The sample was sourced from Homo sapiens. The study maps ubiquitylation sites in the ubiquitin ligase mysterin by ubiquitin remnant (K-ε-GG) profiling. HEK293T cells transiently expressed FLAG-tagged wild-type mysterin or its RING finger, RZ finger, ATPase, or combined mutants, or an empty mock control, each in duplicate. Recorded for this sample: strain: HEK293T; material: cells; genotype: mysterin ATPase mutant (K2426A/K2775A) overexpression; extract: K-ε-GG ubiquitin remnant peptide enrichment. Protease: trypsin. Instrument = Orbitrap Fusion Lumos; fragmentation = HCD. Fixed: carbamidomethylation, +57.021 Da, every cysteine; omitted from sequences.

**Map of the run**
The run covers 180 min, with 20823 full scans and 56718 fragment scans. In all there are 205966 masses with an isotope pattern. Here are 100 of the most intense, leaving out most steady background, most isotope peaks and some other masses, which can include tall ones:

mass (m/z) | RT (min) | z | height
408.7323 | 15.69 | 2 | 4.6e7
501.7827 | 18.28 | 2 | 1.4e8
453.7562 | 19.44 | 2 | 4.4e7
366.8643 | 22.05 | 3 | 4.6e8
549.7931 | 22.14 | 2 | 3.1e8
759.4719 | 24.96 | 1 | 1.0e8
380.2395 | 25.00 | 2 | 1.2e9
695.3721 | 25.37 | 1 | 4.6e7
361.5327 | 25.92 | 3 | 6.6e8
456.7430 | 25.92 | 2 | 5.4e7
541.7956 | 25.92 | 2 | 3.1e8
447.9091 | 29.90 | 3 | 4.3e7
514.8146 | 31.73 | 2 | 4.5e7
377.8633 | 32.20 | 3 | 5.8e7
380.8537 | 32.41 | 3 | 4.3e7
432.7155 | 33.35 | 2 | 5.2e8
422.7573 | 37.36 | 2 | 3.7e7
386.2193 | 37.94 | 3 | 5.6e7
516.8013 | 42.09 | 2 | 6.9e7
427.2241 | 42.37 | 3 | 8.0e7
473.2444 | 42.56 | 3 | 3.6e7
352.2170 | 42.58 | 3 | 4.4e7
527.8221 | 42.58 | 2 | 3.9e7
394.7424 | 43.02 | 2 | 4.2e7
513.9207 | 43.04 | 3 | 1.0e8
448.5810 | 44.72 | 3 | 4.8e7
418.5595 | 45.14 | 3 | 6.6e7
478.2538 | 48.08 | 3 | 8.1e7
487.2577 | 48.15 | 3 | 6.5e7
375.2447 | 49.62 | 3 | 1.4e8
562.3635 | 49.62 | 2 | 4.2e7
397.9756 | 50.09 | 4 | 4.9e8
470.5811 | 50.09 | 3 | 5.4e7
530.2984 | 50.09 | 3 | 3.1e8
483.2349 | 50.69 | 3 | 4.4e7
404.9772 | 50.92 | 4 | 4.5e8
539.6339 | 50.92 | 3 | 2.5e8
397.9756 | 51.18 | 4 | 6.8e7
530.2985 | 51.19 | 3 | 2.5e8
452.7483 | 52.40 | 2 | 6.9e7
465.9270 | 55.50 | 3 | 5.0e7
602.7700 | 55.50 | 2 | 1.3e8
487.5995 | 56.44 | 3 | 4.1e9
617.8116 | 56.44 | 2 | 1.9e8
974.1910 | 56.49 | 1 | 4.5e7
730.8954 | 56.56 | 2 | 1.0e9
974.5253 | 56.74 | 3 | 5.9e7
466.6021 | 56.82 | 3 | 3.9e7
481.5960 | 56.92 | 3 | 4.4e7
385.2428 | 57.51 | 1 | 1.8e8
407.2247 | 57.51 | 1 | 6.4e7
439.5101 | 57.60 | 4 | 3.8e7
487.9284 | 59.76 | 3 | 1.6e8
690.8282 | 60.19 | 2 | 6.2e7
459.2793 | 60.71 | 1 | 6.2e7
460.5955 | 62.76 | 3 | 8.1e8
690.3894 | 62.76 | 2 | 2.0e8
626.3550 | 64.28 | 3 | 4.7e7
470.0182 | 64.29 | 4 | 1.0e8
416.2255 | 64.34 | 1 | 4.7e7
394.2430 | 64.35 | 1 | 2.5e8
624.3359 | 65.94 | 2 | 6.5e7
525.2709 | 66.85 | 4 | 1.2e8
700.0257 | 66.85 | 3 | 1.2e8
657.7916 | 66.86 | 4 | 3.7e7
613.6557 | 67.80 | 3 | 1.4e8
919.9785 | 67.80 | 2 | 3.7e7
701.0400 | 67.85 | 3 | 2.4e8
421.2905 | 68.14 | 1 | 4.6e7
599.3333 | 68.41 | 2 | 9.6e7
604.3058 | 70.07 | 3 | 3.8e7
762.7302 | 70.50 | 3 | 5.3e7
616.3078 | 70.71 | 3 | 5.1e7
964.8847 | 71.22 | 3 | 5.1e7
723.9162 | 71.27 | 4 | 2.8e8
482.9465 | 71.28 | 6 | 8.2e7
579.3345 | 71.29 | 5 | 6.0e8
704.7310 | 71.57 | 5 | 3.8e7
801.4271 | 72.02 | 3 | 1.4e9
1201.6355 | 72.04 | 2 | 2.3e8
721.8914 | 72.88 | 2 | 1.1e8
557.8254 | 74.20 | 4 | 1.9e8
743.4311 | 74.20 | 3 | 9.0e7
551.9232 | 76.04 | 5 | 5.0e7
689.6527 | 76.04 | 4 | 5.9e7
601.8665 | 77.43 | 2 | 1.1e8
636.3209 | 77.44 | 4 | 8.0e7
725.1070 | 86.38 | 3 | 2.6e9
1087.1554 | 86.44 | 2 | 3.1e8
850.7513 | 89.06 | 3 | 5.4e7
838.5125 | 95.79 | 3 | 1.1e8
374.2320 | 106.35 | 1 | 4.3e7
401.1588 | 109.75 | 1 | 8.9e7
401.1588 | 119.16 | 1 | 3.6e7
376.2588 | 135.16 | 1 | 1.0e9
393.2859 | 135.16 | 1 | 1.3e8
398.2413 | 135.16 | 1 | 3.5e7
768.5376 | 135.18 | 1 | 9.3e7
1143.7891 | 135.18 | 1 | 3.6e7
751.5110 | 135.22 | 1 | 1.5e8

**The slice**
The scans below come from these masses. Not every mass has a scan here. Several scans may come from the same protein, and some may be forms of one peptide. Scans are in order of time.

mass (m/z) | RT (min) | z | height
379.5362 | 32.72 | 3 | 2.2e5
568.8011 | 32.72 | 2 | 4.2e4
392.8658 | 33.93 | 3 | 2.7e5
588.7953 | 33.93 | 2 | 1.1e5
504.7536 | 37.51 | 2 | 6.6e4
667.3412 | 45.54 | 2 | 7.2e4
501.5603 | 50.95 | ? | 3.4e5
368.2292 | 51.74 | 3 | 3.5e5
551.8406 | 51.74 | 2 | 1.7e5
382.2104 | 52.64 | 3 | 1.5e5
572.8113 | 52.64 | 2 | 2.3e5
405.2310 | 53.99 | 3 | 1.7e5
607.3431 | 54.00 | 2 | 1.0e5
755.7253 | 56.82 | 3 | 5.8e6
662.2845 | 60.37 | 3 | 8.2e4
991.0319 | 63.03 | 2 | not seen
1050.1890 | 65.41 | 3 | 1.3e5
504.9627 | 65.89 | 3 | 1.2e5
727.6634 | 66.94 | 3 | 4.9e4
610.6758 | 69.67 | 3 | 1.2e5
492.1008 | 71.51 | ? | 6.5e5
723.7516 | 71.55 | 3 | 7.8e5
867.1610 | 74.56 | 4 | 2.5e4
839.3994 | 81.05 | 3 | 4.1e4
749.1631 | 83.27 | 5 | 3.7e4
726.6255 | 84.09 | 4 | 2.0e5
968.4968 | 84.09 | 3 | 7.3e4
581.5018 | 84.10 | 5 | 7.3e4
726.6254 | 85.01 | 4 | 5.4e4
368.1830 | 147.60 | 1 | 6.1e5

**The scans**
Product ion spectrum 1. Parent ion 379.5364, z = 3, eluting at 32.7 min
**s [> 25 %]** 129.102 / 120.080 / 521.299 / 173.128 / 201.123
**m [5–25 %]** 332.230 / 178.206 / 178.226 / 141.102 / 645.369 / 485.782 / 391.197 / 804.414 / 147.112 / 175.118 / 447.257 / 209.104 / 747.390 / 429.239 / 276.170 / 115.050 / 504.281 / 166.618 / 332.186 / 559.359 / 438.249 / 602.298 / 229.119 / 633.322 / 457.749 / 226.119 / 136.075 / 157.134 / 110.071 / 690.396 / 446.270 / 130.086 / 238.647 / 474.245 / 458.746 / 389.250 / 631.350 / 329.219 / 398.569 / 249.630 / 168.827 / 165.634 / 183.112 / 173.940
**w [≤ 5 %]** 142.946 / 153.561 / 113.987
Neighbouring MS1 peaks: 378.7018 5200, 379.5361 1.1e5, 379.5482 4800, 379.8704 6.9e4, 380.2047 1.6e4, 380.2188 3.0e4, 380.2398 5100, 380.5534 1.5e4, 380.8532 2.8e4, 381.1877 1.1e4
Potential peptides:
1. FKDLEDK(gg)K, probability 99%
Peak labels:
m/z 147.112: y_1
m/z 389.250: y_2
m/z 276.170: b_2
m/z 391.197: b_3
m/z 504.281: b_4
m/z 633.322: b_5
m/z 129.102: y_1-H2O
m/z 130.086: y_1-NH3
m/z 120.080: F immonium

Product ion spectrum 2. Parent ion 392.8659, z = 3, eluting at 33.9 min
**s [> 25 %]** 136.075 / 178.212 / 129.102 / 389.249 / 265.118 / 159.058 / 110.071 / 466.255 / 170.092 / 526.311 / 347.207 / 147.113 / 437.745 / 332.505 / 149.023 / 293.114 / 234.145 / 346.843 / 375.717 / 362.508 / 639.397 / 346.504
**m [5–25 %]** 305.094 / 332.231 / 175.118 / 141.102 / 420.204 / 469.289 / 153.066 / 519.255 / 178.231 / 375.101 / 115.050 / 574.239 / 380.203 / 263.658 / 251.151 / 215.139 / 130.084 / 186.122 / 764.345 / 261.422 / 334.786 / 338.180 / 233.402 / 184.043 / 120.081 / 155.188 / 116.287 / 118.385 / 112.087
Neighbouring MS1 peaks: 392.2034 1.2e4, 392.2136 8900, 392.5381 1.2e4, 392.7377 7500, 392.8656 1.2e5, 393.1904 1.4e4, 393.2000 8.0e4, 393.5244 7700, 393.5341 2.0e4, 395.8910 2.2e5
Potential peptides:
1. NMYELHK(gg)K, probability 99%
Peak labels:
m/z 147.113: y_1
m/z 389.249: y_2
m/z 526.311: y_3
m/z 263.658: y_3 2+
m/z 639.397: y_4
m/z 466.255: y_6 2+
m/z 129.102: y_1-H2O
m/z 130.084: y_1-NH3
m/z 375.717: y_5-H2O 2+
m/z 110.071: H immonium
m/z 136.075: Y immonium

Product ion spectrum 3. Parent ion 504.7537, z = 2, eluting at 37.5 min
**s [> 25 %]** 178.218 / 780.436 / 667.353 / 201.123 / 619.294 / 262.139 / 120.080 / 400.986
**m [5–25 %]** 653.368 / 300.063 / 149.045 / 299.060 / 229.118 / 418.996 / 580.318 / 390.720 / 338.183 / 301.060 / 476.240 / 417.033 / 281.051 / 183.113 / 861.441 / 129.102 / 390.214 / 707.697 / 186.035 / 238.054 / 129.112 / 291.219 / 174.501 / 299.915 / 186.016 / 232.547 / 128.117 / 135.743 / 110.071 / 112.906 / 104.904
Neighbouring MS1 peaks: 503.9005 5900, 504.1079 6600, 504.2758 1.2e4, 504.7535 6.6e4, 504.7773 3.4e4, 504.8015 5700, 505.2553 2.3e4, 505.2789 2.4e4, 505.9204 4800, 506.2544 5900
Potential peptides:
1. FK(gg)DLEDK, probability 50%
Peak labels:
m/z 262.139: y_2
m/z 619.294: y_5
m/z 861.441: y_6
m/z 390.214: b_2
m/z 129.102: y_1-H2O
m/z 120.080: F immonium

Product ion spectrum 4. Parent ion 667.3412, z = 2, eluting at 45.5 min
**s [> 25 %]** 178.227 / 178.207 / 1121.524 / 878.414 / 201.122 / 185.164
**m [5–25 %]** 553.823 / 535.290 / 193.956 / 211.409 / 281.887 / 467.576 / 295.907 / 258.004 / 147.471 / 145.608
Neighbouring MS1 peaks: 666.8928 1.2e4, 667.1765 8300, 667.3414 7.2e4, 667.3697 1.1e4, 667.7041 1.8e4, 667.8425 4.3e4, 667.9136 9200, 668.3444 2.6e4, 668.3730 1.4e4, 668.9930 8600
Potential peptides:
1. VLGWK(gg)DGESTK, probability 30%
2. VLGWKDGESTK(gg), probability 25%
Localization is not certain.
Peak labels under the best match:
m/z 878.414: y_7
m/z 1121.524: y_9
m/z 185.164: a_2

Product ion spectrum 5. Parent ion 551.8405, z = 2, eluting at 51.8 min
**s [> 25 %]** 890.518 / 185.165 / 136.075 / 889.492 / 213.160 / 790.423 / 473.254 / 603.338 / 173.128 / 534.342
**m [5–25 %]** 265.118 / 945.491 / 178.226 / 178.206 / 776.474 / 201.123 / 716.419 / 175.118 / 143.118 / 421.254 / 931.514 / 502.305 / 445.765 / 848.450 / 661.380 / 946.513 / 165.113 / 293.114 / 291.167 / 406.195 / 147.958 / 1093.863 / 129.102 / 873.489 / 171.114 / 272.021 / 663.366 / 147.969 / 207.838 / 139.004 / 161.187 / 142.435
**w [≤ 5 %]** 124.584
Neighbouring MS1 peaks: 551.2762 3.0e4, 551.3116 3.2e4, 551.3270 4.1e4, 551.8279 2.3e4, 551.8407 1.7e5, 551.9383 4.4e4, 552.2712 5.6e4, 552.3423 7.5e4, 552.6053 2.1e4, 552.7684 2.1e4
Potential peptides:
1. VLNK(gg)IFVR, probability 99%
Peak labels:
m/z 175.118: y_1
m/z 421.254: y_3
m/z 534.342: y_4
m/z 776.474: y_5
m/z 890.518: y_6
m/z 445.765: y_6 2+
m/z 502.305: y_7 2+
m/z 213.160: b_2
m/z 873.489: y_6-NH3
m/z 185.165: a_2

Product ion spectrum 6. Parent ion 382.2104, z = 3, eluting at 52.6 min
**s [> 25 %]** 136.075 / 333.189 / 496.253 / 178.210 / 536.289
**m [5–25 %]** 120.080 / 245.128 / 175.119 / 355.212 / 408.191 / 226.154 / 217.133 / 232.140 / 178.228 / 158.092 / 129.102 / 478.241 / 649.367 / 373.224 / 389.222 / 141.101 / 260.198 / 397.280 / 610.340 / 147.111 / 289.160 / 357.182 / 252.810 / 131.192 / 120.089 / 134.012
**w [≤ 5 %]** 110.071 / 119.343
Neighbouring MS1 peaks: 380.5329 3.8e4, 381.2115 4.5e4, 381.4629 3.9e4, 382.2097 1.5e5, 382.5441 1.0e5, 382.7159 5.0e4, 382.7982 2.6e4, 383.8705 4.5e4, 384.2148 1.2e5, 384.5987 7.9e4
Potential peptides:
1. KPFYLYTGR, probability 99%
Peak labels:
m/z 175.119: y_1
m/z 232.140: y_2
m/z 333.189: y_3
m/z 496.253: y_4
m/z 226.154: b_2
m/z 373.224: b_3
m/z 536.289: b_4
m/z 649.367: b_5
m/z 158.092: y_1-NH3
m/z 478.241: y_4-H2O
m/z 355.212: b_3-H2O
m/z 217.133: PF-CO internal
m/z 245.128: PF internal
m/z 408.191: PFY internal
m/z 120.080: F immonium
m/z 136.075: Y immonium

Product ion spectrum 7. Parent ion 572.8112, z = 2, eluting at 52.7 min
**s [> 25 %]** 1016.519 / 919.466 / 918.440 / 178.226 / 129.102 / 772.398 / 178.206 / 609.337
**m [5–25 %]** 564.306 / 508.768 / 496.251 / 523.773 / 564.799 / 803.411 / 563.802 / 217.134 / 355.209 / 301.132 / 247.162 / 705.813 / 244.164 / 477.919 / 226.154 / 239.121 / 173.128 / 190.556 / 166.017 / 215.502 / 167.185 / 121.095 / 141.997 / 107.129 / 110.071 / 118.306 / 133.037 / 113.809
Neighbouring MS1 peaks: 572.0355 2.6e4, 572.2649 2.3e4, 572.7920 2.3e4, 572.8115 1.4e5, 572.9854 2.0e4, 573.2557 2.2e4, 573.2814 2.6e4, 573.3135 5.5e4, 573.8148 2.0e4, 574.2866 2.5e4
Potential peptides:
1. KPFYLYTGR, probability 99%
Peak labels:
m/z 496.251: y_4
m/z 609.337: y_5
m/z 772.398: y_6
m/z 919.466: y_7
m/z 1016.519: y_8
m/z 508.768: y_8 2+
m/z 226.154: b_2
m/z 355.209: b_3-H2O
m/z 563.802: parent-H2O 2+

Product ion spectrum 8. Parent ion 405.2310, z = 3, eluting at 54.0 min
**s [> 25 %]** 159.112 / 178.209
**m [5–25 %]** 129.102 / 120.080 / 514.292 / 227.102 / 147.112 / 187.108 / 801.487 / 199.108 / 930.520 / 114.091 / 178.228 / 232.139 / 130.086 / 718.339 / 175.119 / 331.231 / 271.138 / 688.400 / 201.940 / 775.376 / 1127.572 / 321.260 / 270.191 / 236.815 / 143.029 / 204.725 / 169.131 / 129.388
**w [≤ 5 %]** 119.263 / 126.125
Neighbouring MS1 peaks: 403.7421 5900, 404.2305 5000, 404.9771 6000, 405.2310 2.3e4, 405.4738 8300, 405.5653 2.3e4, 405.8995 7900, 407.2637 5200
Potential peptides:
1. SVPELK(gg)DALK, probability 99%
Peak labels:
m/z 147.112: y_1
m/z 331.231: y_3
m/z 688.400: y_5
m/z 801.487: y_6
m/z 930.520: y_7
m/z 514.292: y_8 2+
m/z 187.108: b_2
m/z 129.102: y_1-H2O
m/z 130.086: y_1-NH3
m/z 159.112: a_2
m/z 199.108: PE-CO internal
m/z 227.102: PE internal

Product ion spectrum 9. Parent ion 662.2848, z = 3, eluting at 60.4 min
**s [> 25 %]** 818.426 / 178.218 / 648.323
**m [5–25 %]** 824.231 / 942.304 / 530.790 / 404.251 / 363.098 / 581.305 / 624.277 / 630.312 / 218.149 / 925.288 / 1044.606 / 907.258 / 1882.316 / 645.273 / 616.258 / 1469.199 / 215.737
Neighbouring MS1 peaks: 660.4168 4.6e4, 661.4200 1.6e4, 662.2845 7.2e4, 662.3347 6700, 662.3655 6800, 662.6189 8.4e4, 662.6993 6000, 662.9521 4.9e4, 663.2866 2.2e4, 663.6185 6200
Potential peptides: not identified

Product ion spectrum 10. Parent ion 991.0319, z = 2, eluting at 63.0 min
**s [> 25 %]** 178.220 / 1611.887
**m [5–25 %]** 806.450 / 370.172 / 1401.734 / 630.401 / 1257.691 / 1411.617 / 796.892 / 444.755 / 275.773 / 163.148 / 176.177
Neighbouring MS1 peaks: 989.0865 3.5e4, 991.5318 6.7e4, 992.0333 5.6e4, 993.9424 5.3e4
Potential peptides:
1. SPGQPIGSCSPLGLK(gg)LQK, probability 55%
Peak labels:
m/z 630.401: y_4
m/z 1257.691: y_10
m/z 1401.734: y_12
m/z 1611.887: y_14
m/z 806.450: y_14 2+
m/z 370.172: b_4

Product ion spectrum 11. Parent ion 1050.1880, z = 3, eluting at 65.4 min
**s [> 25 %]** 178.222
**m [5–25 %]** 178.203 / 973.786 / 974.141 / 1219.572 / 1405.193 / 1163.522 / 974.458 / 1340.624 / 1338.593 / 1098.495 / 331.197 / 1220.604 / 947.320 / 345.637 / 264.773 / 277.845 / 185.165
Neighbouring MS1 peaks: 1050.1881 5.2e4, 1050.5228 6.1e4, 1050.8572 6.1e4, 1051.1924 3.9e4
Potential peptides:
1. VLQQK(gg)LEAIEDDSVKETDSSSASAATPSK, probability 55%
Peak labels:
m/z 331.197: y_3
m/z 1338.593: y_14
m/z 1098.495: y_22 2+
m/z 1219.572: y_24 2+
m/z 1340.624: y_25 2+
m/z 185.165: a_2

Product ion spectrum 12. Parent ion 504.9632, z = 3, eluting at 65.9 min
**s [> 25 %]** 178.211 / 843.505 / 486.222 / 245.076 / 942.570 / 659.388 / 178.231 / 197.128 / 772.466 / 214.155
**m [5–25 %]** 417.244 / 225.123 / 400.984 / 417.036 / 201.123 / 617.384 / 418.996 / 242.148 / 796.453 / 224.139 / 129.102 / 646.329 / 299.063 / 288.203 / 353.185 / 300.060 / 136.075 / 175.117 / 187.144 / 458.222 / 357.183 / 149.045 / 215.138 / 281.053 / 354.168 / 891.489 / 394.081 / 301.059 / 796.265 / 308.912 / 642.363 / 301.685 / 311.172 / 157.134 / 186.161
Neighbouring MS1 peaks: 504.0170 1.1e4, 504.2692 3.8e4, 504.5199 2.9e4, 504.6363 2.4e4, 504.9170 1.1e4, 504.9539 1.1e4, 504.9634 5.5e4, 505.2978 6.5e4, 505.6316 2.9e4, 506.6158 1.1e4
Potential peptides:
1. LTENLVALK(gg)EIR, probability 99%
Peak labels:
m/z 175.117: y_1
m/z 288.203: y_2
m/z 417.244: y_3
m/z 659.388: y_4
m/z 772.466: y_5
m/z 843.505: y_6
m/z 942.570: y_7
m/z 215.138: b_2
m/z 458.222: b_4
m/z 197.128: b_2-H2O
m/z 187.144: a_2

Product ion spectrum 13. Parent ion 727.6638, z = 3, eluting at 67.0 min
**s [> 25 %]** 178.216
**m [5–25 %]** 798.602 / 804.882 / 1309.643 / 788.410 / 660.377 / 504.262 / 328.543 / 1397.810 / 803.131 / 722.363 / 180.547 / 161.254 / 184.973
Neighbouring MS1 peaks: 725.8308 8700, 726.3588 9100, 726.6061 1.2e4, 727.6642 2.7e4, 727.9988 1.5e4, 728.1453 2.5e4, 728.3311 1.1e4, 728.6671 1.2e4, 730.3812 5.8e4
Potential peptides:
1. NEDVDPMAASAEYELEK(gg)R, probability 60%
Peak labels:
m/z 1309.643: y_10
m/z 804.882: y_13 2+

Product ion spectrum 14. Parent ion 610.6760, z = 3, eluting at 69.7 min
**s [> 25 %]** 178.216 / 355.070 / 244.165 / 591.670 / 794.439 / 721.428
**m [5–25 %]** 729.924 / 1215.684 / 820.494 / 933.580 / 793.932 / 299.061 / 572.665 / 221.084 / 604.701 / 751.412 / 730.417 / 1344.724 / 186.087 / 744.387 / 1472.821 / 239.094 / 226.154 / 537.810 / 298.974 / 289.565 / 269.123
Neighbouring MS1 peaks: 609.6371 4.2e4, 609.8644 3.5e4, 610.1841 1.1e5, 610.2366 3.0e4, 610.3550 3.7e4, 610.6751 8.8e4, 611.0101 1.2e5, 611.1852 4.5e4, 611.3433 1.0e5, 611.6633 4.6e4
Potential peptides:
1. K(gg)ELQTFIDRLEVPK, probability 90%
Peak labels:
m/z 244.165: y_2
m/z 729.924: y_12 2+
m/z 794.439: y_13 2+
m/z 744.387: b_11 2+
m/z 793.932: b_12 2+
m/z 226.154: y_2-H2O

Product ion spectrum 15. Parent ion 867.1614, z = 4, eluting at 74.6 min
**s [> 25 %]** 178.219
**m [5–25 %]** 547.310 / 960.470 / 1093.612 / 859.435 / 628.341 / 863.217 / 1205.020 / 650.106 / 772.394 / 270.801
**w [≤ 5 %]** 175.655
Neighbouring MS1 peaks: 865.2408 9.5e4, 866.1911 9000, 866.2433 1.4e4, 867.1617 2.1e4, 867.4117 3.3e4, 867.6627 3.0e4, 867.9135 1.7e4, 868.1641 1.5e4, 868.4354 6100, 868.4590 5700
Potential peptides:
1. STLHPVGCEDDQSLSK(gg)YEFVVTSGSPVAADR, probability 60%
Peak labels:
m/z 628.341: y_6
m/z 772.394: y_8
m/z 859.435: y_9
m/z 960.470: y_10

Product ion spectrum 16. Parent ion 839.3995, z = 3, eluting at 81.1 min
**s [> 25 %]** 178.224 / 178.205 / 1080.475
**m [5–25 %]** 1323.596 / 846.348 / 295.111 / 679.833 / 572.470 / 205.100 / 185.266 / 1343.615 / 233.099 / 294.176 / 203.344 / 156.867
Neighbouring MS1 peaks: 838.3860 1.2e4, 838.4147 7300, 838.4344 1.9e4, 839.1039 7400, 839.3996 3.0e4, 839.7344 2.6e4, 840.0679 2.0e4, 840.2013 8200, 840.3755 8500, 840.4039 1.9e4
Potential peptides:
1. TMGVM(ox)FTPLTVK(gg)YAYYDTER, probability 50%
2. TM(ox)GVMFTPLTVK(gg)YAYYDTER, probability 10%
Localization is not certain.
Peak labels under the best match:
m/z 846.348: y_6
m/z 1080.475: y_8
m/z 233.099: b_2
m/z 205.100: a_2

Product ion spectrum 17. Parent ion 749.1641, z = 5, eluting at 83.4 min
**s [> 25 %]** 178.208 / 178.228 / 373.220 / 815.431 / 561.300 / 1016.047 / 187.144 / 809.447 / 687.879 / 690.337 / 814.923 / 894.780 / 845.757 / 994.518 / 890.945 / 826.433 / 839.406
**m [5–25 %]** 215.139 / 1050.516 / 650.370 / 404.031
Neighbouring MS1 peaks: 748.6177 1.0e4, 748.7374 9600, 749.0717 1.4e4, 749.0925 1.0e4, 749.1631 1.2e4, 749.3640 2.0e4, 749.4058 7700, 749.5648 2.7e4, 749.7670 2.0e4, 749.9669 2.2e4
Potential peptides: no peptide assigned

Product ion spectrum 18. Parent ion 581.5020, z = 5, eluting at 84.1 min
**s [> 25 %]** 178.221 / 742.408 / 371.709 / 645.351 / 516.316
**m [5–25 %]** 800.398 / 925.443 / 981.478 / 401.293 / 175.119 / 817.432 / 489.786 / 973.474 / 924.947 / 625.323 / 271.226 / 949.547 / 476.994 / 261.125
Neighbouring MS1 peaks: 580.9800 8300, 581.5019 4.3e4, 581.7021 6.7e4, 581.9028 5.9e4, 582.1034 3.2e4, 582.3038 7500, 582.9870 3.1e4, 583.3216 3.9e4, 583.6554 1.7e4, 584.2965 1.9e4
Potential peptides:
1. KQDEWIK(gg)FDDDKVSIVTPEDILR, probability 45%
2. KQDEWIKFDDDK(gg)VSIVTPEDILR, probability 40%
Localization is not certain.
Peak labels under the best match:
m/z 175.119: y_1
m/z 401.293: y_3
m/z 516.316: y_4
m/z 645.351: y_5
m/z 742.408: y_6
m/z 371.709: y_6 2+
m/z 800.398: b_6
m/z 924.947: b_14 2+
m/z 981.478: b_15 2+
m/z 925.443: b_14 2+ 13C

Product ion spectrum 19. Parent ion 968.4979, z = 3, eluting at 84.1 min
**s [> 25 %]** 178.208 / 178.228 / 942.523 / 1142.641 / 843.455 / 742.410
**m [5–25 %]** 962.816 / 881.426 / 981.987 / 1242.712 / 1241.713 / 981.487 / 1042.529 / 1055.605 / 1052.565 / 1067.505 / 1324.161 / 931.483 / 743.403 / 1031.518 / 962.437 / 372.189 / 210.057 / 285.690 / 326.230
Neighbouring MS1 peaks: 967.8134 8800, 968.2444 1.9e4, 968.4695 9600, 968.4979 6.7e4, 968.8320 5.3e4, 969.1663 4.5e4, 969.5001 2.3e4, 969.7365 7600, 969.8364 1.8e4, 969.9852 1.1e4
Potential peptides:
1. KQDEWIK(gg)FDDDKVSIVTPEDILR, probability 90%
Peak labels:
m/z 742.410: y_6
m/z 843.455: y_7
m/z 942.523: y_8
m/z 1055.605: y_9
m/z 1142.641: y_10
m/z 1241.713: y_11
m/z 931.483: y_16 2+
m/z 1052.565: y_17 2+
m/z 1324.161: y_21 2+
m/z 372.189: b_3
m/z 1042.529: b_7
m/z 881.426: b_13 2+
m/z 981.487: b_15 2+
m/z 962.816: parent-NH3 3+
m/z 981.987: b_15 2+ 13C
m/z 1242.712: y_11 13C

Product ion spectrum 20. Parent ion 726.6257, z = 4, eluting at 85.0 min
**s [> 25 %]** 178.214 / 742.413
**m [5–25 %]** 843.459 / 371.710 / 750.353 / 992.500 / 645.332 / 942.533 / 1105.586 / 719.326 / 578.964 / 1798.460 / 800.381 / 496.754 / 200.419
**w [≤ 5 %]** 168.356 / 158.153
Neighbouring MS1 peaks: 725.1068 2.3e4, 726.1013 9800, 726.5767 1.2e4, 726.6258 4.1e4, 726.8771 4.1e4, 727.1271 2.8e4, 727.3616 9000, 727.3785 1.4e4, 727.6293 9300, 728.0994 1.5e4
Potential peptides:
1. K(gg)QDEWIKFDDDKVSIVTPEDILR, probability 30%
2. KQDEWIKFDDDK(gg)VSIVTPEDILR, probability 15%
3. KQDEWIK(gg)FDDDKVSIVTPEDILR, probability 15%
Localization is not certain.
Peak labels under the best match:
m/z 742.413: y_6
m/z 371.710: y_6 2+
m/z 843.459: y_7
m/z 942.533: y_8

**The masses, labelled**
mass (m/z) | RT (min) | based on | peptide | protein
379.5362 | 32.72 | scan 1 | FKDLEDK(gg)K | USP14
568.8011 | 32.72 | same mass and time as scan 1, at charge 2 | FKDLEDK(gg)K | USP14
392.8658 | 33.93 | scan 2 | NMYELHK(gg)K | EIF3F
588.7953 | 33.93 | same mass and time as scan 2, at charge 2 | NMYELHK(gg)K | EIF3F
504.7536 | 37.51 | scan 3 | FK(gg)DLEDK (only a guess) | USP14, if the peptide is right
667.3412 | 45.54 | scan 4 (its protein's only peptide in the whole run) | VLGWK(gg)DGESTK (only a guess) | MYCBP2, if the peptide is right (rests on one peptide)
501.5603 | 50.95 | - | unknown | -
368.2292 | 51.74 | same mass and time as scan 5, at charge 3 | VLNK(gg)IFVR | PNMA8A
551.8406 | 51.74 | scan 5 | VLNK(gg)IFVR | PNMA8A
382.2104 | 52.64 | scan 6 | KPFYLYTGR | WARS1
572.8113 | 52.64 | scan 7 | KPFYLYTGR | WARS1
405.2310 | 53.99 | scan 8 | SVPELK(gg)DALK | USP14
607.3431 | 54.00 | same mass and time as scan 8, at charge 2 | SVPELK(gg)DALK | USP14
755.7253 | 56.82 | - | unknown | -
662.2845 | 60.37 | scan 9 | unknown | -
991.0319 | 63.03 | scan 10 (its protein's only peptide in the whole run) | SPGQPIGSCSPLGLK(gg)LQK (uncertain) | TARBP1, if the peptide is right (rests on one peptide)
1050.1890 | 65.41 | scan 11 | VLQQK(gg)LEAIEDDSVKETDSSSASAATPSK (uncertain) | USP14, if the peptide is right
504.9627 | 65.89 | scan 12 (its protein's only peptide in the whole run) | LTENLVALK(gg)EIR | CDK18 (or a close relative) (rests on one peptide)
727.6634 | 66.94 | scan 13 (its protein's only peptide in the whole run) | NEDVDPMAASAEYELEK(gg)R (uncertain) | PPP1R9B, if the peptide is right (rests on one peptide)
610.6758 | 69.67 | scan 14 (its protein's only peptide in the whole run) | K(gg)ELQTFIDRLEVPK | MTCL3 (rests on one peptide)
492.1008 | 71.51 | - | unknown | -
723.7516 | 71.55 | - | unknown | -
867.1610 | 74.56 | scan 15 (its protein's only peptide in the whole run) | STLHPVGCEDDQSLSK(gg)YEFVVTSGSPVAADR (uncertain) | FLCN, if the peptide is right (rests on one peptide)
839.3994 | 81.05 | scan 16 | TMGVM(ox)FTPLTVK(gg)YAYYDTER (uncertain) | EIF3F, if the peptide is right
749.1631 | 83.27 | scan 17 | unknown | -
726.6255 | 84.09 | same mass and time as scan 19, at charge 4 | KQDEWIK(gg)FDDDKVSIVTPEDILR | USP14
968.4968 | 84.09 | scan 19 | KQDEWIK(gg)FDDDKVSIVTPEDILR | USP14
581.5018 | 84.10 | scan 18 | KQDEWIK(gg)FDDDKVSIVTPEDILR (site uncertain) | USP14
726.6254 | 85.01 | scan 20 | K(gg)QDEWIKFDDDKVSIVTPEDILR (only a guess) | USP14, if the peptide is right
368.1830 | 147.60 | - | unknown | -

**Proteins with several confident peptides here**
- Scans 1, 8, 18 and 19: 3 peptides of Ubiquitin carboxyl-terminal hydrolase 14 (USP14, P54578). These scans cover residues 125-134, 374-381 and 443-465 of its 494 residues. Scans 3, 11 and 20 may belong here too.